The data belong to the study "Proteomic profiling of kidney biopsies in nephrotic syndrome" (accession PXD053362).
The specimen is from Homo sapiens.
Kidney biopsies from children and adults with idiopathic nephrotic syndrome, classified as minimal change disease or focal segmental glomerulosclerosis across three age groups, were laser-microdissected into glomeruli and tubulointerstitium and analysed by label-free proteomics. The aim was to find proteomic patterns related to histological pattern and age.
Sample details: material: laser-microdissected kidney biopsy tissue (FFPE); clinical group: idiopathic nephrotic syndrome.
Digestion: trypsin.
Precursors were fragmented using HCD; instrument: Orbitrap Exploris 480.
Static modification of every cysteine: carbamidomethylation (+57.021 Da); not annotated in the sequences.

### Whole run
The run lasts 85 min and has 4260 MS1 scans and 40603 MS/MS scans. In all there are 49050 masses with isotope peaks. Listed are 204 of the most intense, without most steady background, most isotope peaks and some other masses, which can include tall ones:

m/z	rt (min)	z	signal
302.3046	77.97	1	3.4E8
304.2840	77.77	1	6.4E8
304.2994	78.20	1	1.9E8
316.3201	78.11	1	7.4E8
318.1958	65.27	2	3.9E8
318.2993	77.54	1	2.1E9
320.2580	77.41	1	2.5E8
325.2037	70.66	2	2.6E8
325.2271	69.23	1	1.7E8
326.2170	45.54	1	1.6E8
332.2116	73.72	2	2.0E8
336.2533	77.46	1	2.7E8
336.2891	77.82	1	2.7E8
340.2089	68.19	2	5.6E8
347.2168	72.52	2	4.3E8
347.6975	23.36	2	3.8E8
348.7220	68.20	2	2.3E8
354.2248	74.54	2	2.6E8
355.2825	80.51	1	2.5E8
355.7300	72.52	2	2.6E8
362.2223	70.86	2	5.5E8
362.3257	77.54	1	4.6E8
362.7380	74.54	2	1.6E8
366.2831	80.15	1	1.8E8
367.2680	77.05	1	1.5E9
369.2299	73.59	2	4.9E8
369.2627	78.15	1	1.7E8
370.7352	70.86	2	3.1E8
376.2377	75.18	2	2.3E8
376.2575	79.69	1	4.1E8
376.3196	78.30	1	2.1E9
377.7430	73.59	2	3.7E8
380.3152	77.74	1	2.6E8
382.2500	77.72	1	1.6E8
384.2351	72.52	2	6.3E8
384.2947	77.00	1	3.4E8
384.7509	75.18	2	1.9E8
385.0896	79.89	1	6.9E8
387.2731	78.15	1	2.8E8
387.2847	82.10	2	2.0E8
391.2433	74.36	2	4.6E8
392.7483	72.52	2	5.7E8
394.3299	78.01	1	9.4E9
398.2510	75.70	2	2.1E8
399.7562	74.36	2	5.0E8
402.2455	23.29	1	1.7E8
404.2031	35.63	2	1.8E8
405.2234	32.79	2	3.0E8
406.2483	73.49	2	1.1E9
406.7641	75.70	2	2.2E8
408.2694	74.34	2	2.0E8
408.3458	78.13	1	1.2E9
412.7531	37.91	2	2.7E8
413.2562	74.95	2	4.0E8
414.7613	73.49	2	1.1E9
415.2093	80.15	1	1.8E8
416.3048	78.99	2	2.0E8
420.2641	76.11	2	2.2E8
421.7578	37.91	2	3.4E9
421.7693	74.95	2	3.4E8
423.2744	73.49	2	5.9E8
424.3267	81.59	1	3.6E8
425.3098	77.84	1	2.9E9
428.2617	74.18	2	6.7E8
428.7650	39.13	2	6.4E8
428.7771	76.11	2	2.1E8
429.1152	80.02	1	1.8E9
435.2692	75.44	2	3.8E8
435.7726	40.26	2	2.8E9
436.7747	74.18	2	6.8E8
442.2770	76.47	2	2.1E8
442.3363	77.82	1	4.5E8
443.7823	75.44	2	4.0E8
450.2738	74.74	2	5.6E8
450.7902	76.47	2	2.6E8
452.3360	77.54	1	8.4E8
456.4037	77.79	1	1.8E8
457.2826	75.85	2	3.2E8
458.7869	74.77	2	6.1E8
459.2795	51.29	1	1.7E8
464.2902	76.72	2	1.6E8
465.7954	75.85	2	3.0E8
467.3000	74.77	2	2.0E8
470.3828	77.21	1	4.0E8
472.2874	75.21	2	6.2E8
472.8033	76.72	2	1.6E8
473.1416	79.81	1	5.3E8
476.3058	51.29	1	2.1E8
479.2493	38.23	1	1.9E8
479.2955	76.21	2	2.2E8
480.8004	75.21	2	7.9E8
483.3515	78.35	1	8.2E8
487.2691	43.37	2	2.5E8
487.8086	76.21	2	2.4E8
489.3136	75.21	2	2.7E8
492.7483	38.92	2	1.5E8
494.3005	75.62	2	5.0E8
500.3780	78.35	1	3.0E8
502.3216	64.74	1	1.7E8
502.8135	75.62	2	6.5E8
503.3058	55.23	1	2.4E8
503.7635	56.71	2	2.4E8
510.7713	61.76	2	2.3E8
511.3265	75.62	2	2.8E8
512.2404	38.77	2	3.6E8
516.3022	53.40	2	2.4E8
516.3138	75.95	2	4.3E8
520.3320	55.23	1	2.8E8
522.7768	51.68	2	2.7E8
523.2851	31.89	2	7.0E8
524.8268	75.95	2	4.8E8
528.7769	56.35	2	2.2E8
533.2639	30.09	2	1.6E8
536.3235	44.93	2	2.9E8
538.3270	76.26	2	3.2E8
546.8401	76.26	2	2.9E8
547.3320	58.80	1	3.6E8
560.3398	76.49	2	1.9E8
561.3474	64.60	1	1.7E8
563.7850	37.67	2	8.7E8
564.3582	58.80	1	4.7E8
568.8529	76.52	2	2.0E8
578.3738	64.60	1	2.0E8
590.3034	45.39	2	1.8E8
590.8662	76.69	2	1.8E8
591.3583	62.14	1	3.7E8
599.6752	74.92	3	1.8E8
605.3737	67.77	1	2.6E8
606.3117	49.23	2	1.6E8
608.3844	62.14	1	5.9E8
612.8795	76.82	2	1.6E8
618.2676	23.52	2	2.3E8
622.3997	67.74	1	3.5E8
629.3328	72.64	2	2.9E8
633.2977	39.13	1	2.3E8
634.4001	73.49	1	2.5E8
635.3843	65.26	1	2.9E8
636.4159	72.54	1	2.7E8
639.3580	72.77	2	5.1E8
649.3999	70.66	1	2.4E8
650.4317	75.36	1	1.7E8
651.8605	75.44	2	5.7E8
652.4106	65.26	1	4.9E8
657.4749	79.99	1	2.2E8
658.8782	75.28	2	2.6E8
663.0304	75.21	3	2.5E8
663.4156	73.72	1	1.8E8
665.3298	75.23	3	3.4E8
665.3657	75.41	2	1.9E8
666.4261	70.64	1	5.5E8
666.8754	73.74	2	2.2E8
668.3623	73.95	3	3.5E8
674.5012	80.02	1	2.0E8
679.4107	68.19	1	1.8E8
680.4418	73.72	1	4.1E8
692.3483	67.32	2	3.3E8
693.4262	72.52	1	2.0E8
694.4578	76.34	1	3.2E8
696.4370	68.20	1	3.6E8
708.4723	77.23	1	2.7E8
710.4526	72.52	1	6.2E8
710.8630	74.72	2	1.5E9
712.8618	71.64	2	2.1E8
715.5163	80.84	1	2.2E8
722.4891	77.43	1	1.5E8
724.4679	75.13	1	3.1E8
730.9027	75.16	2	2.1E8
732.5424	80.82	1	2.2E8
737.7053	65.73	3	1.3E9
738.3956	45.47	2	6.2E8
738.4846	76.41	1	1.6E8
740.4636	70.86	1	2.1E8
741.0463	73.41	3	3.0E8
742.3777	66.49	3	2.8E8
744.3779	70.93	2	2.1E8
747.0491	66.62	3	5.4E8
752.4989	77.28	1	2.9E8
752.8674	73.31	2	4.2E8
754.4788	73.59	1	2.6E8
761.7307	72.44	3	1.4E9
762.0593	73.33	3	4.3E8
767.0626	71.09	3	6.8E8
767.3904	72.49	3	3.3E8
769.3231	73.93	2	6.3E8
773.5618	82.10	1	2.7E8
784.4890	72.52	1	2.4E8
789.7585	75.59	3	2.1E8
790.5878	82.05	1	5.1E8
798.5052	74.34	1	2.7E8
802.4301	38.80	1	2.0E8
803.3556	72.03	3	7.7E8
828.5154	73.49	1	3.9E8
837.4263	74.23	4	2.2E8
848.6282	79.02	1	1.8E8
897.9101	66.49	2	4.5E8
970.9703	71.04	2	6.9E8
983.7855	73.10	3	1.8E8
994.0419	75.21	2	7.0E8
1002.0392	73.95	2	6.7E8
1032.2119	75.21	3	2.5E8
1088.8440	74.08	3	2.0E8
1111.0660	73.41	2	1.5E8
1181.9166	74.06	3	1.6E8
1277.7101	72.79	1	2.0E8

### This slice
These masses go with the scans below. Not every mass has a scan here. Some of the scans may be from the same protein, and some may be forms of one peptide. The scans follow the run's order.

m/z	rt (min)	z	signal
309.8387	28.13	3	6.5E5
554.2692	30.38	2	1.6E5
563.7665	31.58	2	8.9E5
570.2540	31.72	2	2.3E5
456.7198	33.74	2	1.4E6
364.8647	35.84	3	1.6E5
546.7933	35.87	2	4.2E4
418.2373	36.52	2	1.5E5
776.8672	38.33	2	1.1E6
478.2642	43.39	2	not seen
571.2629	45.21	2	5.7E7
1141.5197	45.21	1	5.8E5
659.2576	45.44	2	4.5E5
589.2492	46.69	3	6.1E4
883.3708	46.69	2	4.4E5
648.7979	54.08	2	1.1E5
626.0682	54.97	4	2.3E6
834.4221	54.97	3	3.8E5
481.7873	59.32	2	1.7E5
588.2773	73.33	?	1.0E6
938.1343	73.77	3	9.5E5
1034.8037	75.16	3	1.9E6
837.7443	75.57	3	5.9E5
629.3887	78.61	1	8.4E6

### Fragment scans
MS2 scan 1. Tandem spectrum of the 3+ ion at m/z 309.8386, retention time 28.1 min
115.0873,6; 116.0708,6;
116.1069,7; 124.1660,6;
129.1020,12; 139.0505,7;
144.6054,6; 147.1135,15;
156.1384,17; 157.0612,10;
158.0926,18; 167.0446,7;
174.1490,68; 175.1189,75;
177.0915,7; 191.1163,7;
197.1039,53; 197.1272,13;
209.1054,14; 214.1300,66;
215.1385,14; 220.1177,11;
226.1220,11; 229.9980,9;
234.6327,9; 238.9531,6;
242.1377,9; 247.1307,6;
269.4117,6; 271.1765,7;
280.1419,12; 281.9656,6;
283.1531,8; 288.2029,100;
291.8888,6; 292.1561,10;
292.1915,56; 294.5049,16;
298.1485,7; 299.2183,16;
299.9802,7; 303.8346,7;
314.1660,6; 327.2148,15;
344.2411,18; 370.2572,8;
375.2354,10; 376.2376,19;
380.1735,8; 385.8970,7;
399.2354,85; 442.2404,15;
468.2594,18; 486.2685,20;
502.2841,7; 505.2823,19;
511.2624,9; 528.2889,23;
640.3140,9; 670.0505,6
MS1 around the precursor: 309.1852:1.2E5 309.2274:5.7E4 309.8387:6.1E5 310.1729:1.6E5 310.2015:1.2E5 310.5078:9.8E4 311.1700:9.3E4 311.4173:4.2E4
Best candidate: GRLDSE[Dehydrated]LR
Match probability: 0.60
Runners-up: GRLDS[Dehydrated]ELR, 0.30
The fragments leave the site open.
From: Keratin, type II cytoskeletal 5 (KRT5, P13647) (or a close relative), a common contaminant
What each peak is (first sequence):
175.1189 → y1
288.2029 → y2
144.6054 → y2++
399.2354 → y3
486.2685 → y4
214.1300 → b2
327.2148 → b3
442.2404 → b4
158.0926 → y1-NH3
271.1765 → y2-NH3
191.1163 → y3-H2O++
468.2594 → y4-H2O
234.6327 → y4-H2O++
197.1039 → b2-NH3
511.2624 → b5-H2O
299.2183 → a3
303.8346 → p-H2O+++

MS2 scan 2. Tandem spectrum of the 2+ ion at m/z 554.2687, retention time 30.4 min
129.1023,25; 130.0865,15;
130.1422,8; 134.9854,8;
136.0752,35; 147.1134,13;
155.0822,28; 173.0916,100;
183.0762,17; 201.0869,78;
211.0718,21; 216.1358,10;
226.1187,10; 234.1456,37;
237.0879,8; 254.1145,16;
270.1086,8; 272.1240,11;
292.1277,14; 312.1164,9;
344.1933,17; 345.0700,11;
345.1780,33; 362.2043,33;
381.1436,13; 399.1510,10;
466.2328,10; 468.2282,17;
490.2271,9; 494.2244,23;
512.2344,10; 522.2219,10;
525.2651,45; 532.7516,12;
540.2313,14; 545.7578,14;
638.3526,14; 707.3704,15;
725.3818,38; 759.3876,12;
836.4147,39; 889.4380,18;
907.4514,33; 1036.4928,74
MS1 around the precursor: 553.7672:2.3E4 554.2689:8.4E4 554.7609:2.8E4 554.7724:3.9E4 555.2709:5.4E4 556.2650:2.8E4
Best candidate: AEAE[Dehydrated]SLYQSK
Match probability: 0.70
Runners-up: AEAES[Dehydrated]LYQSK, 0.15
The fragments leave the site open.
From: Keratin, type II cytoskeletal 1 (KRT1, P04264) (or a close relative), a common contaminant
What each peak is (first sequence):
147.1134 → y1
234.1456 → y2
362.2043 → y3
525.2651 → y4
638.3526 → y5
725.3818 → y6
836.4147 → y7
907.4514 → y8
1036.4928 → y9
201.0869 → b2
272.1240 → b3
129.1023 → y1-H2O
130.0865 → y1-NH3
216.1358 → y2-H2O
344.1933 → y3-H2O
345.1780 → y3-NH3
707.3704 → y6-H2O
889.4380 → y8-H2O
183.0762 → b2-H2O
254.1145 → b3-H2O
173.0916 → a2
545.7578 → p-NH3++
270.1086 → int. AE[Dehydrated]S
292.1277 → int. YQ
312.1164 → int. EAE[Dehydrated]
399.1510 → int. EAE[Dehydrated]S
136.0752 → Imm-Y

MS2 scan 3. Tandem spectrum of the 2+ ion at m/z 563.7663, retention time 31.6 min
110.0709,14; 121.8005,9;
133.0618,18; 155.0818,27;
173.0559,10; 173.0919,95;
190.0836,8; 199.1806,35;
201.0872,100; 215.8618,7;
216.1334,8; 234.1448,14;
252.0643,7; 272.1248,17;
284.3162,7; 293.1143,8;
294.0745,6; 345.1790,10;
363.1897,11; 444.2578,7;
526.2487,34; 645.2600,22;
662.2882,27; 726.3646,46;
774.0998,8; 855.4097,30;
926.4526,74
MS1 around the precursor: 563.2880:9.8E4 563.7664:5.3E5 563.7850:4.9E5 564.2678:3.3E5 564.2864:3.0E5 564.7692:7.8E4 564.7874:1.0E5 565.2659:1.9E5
Best candidate: AEAESLYQ[Deamidated]SK
Match probability: 0.99
From: Keratin, type II cytoskeletal 1 (KRT1, P04264) (or a close relative), a common contaminant
What each peak is:
234.1448 → y2
363.1897 → y3
526.2487 → y4
726.3646 → y6
855.4097 → y7
926.4526 → y8
201.0872 → b2
272.1248 → b3
216.1334 → y2-H2O
345.1790 → y3-H2O
173.0919 → a2
293.1143 → int. YQ[Deamidated]

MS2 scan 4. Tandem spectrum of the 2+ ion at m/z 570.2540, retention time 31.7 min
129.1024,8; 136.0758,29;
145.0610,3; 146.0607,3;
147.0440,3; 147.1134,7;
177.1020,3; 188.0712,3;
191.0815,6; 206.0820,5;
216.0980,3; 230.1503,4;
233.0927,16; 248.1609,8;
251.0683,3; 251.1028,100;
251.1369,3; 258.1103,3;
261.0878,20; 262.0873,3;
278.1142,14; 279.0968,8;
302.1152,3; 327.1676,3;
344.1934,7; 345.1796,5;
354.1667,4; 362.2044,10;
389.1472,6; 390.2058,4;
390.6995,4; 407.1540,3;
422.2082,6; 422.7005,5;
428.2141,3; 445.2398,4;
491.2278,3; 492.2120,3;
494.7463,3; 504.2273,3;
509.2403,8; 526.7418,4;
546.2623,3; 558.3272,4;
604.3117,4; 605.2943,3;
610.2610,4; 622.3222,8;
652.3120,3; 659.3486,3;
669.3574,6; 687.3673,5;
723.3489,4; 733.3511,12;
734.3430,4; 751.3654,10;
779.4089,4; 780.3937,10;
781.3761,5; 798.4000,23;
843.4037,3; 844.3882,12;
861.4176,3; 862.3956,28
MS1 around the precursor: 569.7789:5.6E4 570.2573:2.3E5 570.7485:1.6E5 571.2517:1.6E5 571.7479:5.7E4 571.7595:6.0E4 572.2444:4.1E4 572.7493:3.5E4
Best candidate: D[Dehydrated]YQELM[Oxidation]NTK
Match probability: 0.60
Runners-up: DYQE[Dehydrated]LM[Oxidation]NTK, 0.20
The fragments leave the site open.
From: Keratin, type II cytoskeletal 1 (KRT1, P04264) (or a close relative), a common contaminant, if the peptide is right
What each peak is (first sequence):
147.1134 → y1
248.1609 → y2
362.2044 → y3
509.2403 → y4
622.3222 → y5
751.3654 → y6
261.0878 → b2
389.1472 → b3
129.1024 → y1-H2O
230.1503 → y2-H2O
344.1934 → y3-H2O
345.1796 → y3-NH3
445.2398 → y4-CH4SO
491.2278 → y4-H2O
492.2120 → y4-NH3
558.3272 → y5-CH4SO
604.3117 → y5-H2O
605.2943 → y5-NH3
687.3673 → y6-CH4SO
733.3511 → y6-H2O
734.3430 → y6-NH3
861.4176 → y7-H2O
862.3956 → y7-NH3
233.0927 → a2
136.0758 → Imm-Y

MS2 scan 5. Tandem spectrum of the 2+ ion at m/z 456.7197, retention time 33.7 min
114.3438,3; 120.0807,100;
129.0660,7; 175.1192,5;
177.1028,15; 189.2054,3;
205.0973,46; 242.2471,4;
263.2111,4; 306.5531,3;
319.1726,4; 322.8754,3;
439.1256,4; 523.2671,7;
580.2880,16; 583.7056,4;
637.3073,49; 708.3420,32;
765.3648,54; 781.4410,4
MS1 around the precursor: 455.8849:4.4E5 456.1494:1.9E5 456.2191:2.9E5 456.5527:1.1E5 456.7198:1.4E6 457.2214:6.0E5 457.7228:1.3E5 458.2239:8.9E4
Best candidate: FGAGGGFGSR
Match probability: 0.99
From: Keratin, type II cytoskeletal 1 (KRT1, P04264) (or a close relative), a common contaminant
What each peak is:
175.1192 → y1
319.1726 → y3
523.2671 → y5
580.2880 → y6
637.3073 → y7
708.3420 → y8
765.3648 → y9
205.0973 → b2
177.1028 → a2
129.0660 → int. GA
120.0807 → Imm-F

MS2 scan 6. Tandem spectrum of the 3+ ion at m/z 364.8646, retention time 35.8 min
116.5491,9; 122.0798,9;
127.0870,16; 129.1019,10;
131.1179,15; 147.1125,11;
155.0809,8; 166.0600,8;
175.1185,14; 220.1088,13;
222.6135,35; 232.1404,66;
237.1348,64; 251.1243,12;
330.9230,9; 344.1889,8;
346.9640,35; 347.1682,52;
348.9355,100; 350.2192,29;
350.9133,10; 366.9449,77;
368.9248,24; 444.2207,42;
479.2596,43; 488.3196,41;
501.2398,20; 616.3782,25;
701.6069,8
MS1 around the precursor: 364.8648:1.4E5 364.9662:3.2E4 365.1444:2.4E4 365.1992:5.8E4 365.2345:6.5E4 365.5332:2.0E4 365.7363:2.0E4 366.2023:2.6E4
Best candidate: VHIEIGPDGR
Match probability: 0.99
From: Heterogeneous nuclear ribonucleoprotein H (HNRNPH1, P31943) (or a close relative)
What each peak is:
175.1185 → y1
232.1404 → y2
347.1682 → y3
444.2207 → y4
222.6135 → y4++
501.2398 → y5
251.1243 → y5++
237.1348 → b2
350.2192 → b3
479.2596 → b4
127.0870 → int. GP-CO
155.0809 → int. GP

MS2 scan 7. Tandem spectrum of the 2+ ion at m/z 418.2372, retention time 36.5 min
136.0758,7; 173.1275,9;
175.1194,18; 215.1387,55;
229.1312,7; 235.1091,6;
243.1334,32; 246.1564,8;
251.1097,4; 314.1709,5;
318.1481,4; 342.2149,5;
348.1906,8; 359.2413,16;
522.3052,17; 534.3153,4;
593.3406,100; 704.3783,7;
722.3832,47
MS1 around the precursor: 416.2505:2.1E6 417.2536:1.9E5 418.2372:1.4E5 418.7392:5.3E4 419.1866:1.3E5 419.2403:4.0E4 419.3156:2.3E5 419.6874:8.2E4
Best candidate: LEAYLAR
Match probability: 0.99
From: Nestin (NES, P48681)
What each peak is:
175.1194 → y1
246.1564 → y2
359.2413 → y3
522.3052 → y4
593.3406 → y5
722.3832 → y6
243.1334 → b2
314.1709 → b3
229.1312 → y2-NH3
342.2149 → y3-NH3
704.3783 → y6-H2O
215.1387 → a2
235.1091 → int. AY
348.1906 → int. AYL
136.0758 → Imm-Y

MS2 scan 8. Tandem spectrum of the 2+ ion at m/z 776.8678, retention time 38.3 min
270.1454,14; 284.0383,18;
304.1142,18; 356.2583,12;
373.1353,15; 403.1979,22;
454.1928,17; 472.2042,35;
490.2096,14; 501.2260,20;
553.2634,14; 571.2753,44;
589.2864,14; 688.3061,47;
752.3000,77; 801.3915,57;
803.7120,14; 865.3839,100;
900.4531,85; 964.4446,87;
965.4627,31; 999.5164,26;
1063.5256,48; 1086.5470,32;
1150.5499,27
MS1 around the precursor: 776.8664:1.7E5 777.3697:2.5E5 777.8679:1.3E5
Best candidate: VSDTSVVLSM[Oxidation]DNNR
Match probability: 0.90
From: Keratin, type II cytoskeletal 5 (KRT5, P13647) (or a close relative), a common contaminant
What each peak is:
403.1979 → y3
752.3000 → y6
865.3839 → y7
964.4446 → y8
1063.5256 → y9
490.2096 → b5
589.2864 → b6
1150.5499 → b11
688.3061 → y6-CH4SO
801.3915 → y7-CH4SO
900.4531 → y8-CH4SO
999.5164 → y9-CH4SO
472.2042 → b5-H2O
571.2753 → b6-H2O
304.1142 → int. SDT

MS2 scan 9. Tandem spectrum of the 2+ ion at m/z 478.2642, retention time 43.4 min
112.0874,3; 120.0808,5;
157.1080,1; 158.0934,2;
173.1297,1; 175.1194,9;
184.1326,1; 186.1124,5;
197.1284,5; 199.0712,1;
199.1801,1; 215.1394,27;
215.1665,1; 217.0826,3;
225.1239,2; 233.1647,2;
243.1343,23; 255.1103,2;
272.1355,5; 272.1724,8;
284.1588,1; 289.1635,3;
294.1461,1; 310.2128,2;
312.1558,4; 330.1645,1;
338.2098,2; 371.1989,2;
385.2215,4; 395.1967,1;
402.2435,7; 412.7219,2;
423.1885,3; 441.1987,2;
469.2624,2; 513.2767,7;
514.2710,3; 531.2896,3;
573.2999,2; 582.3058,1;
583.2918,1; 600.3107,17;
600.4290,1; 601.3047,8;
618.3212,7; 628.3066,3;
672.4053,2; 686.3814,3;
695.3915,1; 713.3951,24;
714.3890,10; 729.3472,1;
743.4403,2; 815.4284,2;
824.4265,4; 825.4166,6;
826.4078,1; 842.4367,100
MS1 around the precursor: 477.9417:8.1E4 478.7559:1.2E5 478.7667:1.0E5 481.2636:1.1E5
Best candidate: unassigned

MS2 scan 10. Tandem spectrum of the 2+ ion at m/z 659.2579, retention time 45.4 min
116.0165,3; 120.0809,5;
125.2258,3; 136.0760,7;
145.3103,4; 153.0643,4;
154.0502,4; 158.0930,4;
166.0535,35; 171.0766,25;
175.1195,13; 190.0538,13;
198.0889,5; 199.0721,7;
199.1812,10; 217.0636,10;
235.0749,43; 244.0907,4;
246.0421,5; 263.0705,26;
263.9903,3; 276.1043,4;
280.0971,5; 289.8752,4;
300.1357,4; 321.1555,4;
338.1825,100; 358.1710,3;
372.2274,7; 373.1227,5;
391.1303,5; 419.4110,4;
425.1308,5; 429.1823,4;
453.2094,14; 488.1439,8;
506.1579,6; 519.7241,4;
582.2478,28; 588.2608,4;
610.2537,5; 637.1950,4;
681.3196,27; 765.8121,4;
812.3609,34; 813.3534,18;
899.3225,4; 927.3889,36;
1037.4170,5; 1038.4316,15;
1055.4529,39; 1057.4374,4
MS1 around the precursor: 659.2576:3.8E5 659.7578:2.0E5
Best candidate: N[Deamidated]M[Oxidation]QDMVEDYR
Match probability: 0.99
From: Keratin, type II cytoskeletal 1 (KRT1, P04264) (or a close relative), a common contaminant
What each peak is:
175.1195 → y1
338.1825 → y2
453.2094 → y3
582.2478 → y4
681.3196 → y5
812.3609 → y6
927.3889 → y7
1055.4529 → y8
263.0705 → b2
391.1303 → b3
506.1579 → b4
637.1950 → b5
158.0930 → y1-NH3
321.1555 → y2-NH3
1038.4316 → y8-NH3
199.0721 → b2-CH4SO
246.0421 → b2-NH3
373.1227 → b3-H2O
488.1439 → b4-H2O
235.0749 → a2
244.0907 → int. QD
136.0760 → Imm-Y

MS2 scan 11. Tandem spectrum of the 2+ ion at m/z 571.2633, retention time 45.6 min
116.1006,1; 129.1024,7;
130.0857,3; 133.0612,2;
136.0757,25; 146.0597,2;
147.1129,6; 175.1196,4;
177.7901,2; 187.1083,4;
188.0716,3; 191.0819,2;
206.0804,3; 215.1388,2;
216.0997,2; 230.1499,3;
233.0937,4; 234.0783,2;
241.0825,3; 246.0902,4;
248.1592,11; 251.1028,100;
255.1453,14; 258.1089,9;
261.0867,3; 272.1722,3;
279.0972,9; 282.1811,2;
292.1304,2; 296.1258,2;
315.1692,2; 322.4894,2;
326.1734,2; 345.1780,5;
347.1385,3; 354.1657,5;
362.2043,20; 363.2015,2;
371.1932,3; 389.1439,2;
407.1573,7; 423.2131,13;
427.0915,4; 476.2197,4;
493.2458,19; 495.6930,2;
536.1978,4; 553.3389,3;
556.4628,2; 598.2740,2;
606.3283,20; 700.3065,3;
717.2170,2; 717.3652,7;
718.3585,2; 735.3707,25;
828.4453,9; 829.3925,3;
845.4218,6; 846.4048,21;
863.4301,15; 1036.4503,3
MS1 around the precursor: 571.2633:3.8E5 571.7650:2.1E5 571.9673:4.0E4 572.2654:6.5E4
Best candidate: DYQELMNTK
Match probability: 0.99
From: Keratin, type II cytoskeletal 1 (KRT1, P04264) (or a close relative), a common contaminant
What each peak is:
147.1129 → y1
248.1592 → y2
362.2043 → y3
493.2458 → y4
606.3283 → y5
735.3707 → y6
863.4301 → y7
279.0972 → b2
407.1573 → b3
536.1978 → b4
129.1024 → y1-H2O
130.0857 → y1-NH3
230.1499 → y2-H2O
345.1780 → y3-NH3
476.2197 → y4-NH3
717.3652 → y6-H2O
845.4218 → y7-H2O
846.4048 → y7-NH3
423.2131 → y7-H2O++
261.0867 → b2-H2O
389.1439 → b3-H2O
251.1028 → a2
216.0997 → int. NT
246.0902 → int. MN
258.1089 → int. QE
292.1304 → int. YQ
347.1385 → int. MNT
371.1932 → int. QEL
136.0757 → Imm-Y

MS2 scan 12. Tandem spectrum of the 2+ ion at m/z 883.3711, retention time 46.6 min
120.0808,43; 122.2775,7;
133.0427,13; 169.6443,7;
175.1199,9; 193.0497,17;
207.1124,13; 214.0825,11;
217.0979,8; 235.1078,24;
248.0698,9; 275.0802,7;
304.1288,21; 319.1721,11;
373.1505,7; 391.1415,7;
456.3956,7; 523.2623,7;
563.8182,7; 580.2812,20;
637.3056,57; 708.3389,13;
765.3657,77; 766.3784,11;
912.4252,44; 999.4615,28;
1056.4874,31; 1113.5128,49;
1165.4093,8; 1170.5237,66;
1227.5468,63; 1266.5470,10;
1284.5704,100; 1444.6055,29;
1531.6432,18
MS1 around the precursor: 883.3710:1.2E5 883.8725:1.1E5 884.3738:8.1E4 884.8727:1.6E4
Compared with scan 5, this peptide measures about 853.30 Da heavier. Shared peaks include that scan's y1, y3, y5, y6, y7, y8 and y9.
Best candidate: FSSCGGGGGSFGAGGGFGSR
Match probability: 0.99
From: Keratin, type II cytoskeletal 1 (KRT1, P04264) (or a close relative), a common contaminant
What each peak is:
175.1199 → y1
319.1721 → y3
523.2623 → y5
580.2812 → y6
637.3056 → y7
708.3389 → y8
765.3657 → y9
912.4252 → y10
999.4615 → y11
1056.4874 → y12
1113.5128 → y13
1170.5237 → y14
1227.5468 → y15
1284.5704 → y16
1444.6055 → y17
1531.6432 → y18
235.1078 → b2
1266.5470 → y16-H2O
217.0979 → b2-H2O
304.1288 → b3-H2O
207.1124 → a2
248.0698 → int. SC
275.0802 → int. CGG
120.0808 → Imm-F
133.0427 → Imm-C(cam)

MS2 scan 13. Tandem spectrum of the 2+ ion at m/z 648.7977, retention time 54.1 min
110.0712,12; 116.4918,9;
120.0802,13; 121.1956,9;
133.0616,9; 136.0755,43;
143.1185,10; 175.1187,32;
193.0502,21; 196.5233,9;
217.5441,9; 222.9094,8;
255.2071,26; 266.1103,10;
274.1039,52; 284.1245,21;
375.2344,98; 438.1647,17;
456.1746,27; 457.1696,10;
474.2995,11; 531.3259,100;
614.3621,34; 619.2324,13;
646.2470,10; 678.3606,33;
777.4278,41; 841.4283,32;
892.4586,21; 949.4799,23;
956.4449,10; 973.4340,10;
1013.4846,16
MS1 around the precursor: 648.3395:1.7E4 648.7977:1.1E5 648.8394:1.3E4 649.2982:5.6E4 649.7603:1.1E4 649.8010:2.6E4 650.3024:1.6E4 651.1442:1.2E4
Best candidate: [Gln->pyro-Glu]-QATGDYM[Oxidation]GVSLR
Match probability: 0.99
From: Laminin subunit alpha-5 (LAMA5, O15230)
What each peak is:
175.1187 → y1
375.2344 → y3
474.2995 → y4
531.3259 → y5
678.3606 → y6
841.4283 → y7
956.4449 → y8
1013.4846 → y9
284.1245 → b3
456.1746 → b5
619.2324 → b6
614.3621 → y6-CH4SO
777.4278 → y7-CH4SO
892.4586 → y8-CH4SO
949.4799 → y9-CH4SO
266.1103 → b3-H2O
438.1647 → b5-H2O
274.1039 → int. TGD
136.0755 → Imm-Y

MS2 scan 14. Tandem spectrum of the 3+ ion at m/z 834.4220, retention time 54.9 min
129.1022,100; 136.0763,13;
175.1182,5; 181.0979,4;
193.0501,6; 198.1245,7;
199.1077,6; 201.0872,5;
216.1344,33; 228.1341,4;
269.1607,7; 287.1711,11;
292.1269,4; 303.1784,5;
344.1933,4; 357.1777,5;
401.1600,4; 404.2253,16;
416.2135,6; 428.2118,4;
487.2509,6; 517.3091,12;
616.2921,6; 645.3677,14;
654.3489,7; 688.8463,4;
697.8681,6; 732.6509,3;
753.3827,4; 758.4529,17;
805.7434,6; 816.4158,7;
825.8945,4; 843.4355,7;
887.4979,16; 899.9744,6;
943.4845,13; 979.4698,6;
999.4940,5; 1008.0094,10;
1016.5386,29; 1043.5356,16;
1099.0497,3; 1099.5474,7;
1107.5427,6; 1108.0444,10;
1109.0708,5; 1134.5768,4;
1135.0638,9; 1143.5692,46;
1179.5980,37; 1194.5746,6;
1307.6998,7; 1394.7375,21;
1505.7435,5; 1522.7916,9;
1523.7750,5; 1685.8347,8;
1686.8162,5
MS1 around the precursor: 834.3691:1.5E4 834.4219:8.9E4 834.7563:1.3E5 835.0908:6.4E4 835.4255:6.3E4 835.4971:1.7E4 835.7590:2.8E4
Best candidate: SKAEAESLYQSKYEELQITAGR
Match probability: 0.99
From: Keratin, type II cytoskeletal 1 (KRT1, P04264) (or a close relative), a common contaminant
What each peak is:
175.1182 → y1
303.1784 → y3
404.2253 → y4
517.3091 → y5
645.3677 → y6
758.4529 → y7
887.4979 → y8
1016.5386 → y9
1179.5980 → y10
1307.6998 → y11
654.3489 → y11++
1394.7375 → y12
697.8681 → y12++
1522.7916 → y13
1685.8347 → y14
843.4355 → y14++
899.9744 → y15++
943.4845 → y16++
1008.0094 → y17++
1043.5356 → y18++
1108.0444 → y19++
1143.5692 → y20++
216.1344 → b2
287.1711 → b3
416.2135 → b4
487.2509 → b5
616.2921 → b6
816.4158 → b8
979.4698 → b9
1107.5427 → b10
1194.5746 → b11
999.4940 → y9-NH3
1505.7435 → y13-NH3
753.3827 → y13-NH3++
1099.0497 → y19-H2O++
1099.5474 → y19-NH3++
1134.5768 → y20-H2O++
1135.0638 → y20-NH3++
198.1245 → b2-H2O
199.1077 → b2-NH3
269.1607 → b3-H2O
201.0872 → int. AE
292.1269 → int. YQ
344.1933 → int. QSK
136.0763 → Imm-Y

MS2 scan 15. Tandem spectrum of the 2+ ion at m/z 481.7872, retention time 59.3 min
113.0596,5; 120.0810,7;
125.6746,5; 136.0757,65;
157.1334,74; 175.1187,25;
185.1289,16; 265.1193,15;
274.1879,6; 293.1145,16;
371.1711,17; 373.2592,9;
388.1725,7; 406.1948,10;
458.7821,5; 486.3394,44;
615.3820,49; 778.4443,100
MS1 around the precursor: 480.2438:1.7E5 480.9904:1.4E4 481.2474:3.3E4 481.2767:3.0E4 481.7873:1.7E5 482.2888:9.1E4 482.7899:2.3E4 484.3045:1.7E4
Best candidate: ALYELVVR
Match probability: 0.99
From: Laminin subunit beta-2 (LAMB2, P55268)
What each peak is:
175.1187 → y1
274.1879 → y2
373.2592 → y3
486.3394 → y4
615.3820 → y5
778.4443 → y6
185.1289 → b2
157.1334 → a2
265.1193 → int. YE-CO
293.1145 → int. YE
406.1948 → int. LYE
136.0757 → Imm-Y

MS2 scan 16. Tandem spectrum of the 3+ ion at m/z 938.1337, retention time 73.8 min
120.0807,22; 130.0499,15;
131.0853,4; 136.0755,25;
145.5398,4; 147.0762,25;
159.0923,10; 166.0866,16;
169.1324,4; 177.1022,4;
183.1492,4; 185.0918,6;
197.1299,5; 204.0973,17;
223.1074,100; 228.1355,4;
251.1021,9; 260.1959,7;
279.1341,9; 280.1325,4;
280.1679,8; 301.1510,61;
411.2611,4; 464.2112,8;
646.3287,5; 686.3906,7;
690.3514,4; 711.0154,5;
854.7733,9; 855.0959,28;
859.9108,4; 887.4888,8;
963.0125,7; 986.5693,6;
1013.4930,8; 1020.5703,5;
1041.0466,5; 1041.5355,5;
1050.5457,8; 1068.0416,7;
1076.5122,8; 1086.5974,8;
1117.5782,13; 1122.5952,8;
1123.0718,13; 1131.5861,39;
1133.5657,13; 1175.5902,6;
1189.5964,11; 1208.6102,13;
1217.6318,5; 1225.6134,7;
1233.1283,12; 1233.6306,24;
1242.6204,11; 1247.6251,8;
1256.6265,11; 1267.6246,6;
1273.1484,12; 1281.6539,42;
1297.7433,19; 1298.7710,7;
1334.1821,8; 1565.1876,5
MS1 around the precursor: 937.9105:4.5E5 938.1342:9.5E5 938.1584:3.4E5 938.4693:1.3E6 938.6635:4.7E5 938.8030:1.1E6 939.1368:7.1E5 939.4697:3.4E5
Best candidate: ETMGHRYVEVFKSNNVEMDWVLK as its M+1 isotope
Match probability: 0.35
Runners-up: NGFLLDGFPRTVRQAEM[Oxidation]LDDLMEK as its M+1 isotope, 0.10
The evidence is split between these peptides.
From: Heterogeneous nuclear ribonucleoprotein H (HNRNPH1, P31943), if the peptide is right
What each peak is (first sequence):
260.1959 → y2
1133.5657 → y9
1247.6251 → y10
1050.5457 → y17++
1225.6134 → y20++
1076.5122 → b18++
1041.5355 → y17-H2O++
120.0807 → Imm-F
136.0755 → Imm-Y
159.0923 → Imm-W

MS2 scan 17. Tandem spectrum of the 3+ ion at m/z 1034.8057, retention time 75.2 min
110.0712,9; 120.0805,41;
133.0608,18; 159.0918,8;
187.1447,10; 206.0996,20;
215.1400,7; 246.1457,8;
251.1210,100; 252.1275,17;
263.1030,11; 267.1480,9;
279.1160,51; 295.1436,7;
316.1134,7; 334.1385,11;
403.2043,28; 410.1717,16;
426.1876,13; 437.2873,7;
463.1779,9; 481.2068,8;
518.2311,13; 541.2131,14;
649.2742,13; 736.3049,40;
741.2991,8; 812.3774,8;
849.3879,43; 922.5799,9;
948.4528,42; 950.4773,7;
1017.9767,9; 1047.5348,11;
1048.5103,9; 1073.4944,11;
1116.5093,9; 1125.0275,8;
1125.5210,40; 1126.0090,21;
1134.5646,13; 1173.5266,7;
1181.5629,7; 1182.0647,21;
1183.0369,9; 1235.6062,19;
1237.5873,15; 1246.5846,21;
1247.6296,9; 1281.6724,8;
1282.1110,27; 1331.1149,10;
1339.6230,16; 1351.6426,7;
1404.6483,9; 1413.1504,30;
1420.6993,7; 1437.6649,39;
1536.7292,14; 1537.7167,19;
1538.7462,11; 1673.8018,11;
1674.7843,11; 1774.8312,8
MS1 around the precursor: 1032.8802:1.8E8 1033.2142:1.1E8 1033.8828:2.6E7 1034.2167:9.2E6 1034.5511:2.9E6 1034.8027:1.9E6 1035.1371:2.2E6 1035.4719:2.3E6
Best candidate: MFFDAELSQMQTHVSDTSVVLSMDNNR
Match probability: 0.99
From: Keratin, type II cytoskeletal 5 (KRT5, P13647) (or a close relative), a common contaminant
What each peak is:
403.2043 → y3
518.2311 → y4
649.2742 → y5
736.3049 → y6
849.3879 → y7
948.4528 → y8
1047.5348 → y9
1134.5646 → y10
1235.6062 → y11
1437.6649 → y13
1536.7292 → y14
1673.8018 → y15
1774.8312 → y16
1125.0275 → y20++
1181.5629 → y21++
279.1160 → b2
426.1876 → b3
541.2131 → b4
741.2991 → b6
1116.5093 → y20-NH3++
1237.5873 → y22-NH3++
251.1210 → a2
263.1030 → int. FD
267.1480 → int. FF-CO
295.1436 → int. FF
316.1134 → int. DAE
334.1385 → int. FDA
410.1717 → int. FFD
481.2068 → int. FFDA
110.0712 → Imm-H
120.0805 → Imm-F

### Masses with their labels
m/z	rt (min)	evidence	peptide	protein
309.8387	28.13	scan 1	GRLDSE[Dehydrated]LR (site uncertain)	KRT5 (or a close relative), a contaminant
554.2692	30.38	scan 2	AEAE[Dehydrated]SLYQSK (site uncertain)	KRT1 (or a close relative), a contaminant
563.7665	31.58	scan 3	AEAESLYQ[Deamidated]SK	KRT1 (or a close relative), a contaminant
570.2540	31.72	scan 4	D[Dehydrated]YQELM[Oxidation]NTK (uncertain)	KRT1 (or a close relative), a contaminant, if the peptide is right
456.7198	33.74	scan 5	FGAGGGFGSR	KRT1 (or a close relative), a contaminant
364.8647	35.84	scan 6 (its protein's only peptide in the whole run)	VHIEIGPDGR	HNRNPH1 (or a close relative) (rests on one peptide)
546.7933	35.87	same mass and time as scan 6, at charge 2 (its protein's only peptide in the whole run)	VHIEIGPDGR	HNRNPH1 (or a close relative) (rests on one peptide)
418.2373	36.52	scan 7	LEAYLAR	NES
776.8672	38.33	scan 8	VSDTSVVLSM[Oxidation]DNNR	KRT5 (or a close relative), a contaminant
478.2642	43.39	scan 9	unlabelled	-
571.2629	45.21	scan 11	DYQELMNTK	KRT1 (or a close relative), a contaminant
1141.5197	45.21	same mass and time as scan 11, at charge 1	DYQELMNTK	KRT1 (or a close relative), a contaminant
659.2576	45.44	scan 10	N[Deamidated]M[Oxidation]QDMVEDYR	KRT1 (or a close relative), a contaminant
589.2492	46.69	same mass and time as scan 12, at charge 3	FSSCGGGGGSFGAGGGFGSR	KRT1 (or a close relative), a contaminant
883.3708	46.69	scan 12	FSSCGGGGGSFGAGGGFGSR	KRT1 (or a close relative), a contaminant
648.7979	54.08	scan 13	[Gln->pyro-Glu]-QATGDYM[Oxidation]GVSLR	LAMA5
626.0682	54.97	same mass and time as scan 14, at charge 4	SKAEAESLYQSKYEELQITAGR	KRT1 (or a close relative), a contaminant
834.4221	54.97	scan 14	SKAEAESLYQSKYEELQITAGR	KRT1 (or a close relative), a contaminant
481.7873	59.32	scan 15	ALYELVVR	LAMB2
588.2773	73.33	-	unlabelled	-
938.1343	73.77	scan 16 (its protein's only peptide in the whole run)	ETMGHRYVEVFKSNNVEMDWVLK as its M+1 isotope (only a guess)	HNRNPH1, if the peptide is right (rests on one peptide)
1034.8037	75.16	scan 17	MFFDAELSQMQTHVSDTSVVLSMDNNR	KRT5 (or a close relative), a contaminant
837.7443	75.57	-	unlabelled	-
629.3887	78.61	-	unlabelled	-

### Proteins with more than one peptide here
- Scans 1, 8 and 17: 3 peptides of Keratin, type II cytoskeletal 5 (KRT5, P13647), a common contaminant. These scans cover residues 238-245 and 305-331 of its 590 residues. 2 of the peptides could also come from a close relative.
- Scans 2, 3, 5, 10, 11, 12 and 14: 6 peptides of Keratin, type II cytoskeletal 1 (KRT1, P04264), a common contaminant. These scans cover residues 46-65, 258-267, 365-386 and 464-472 of its 644 residues. Scan 4 may belong here too.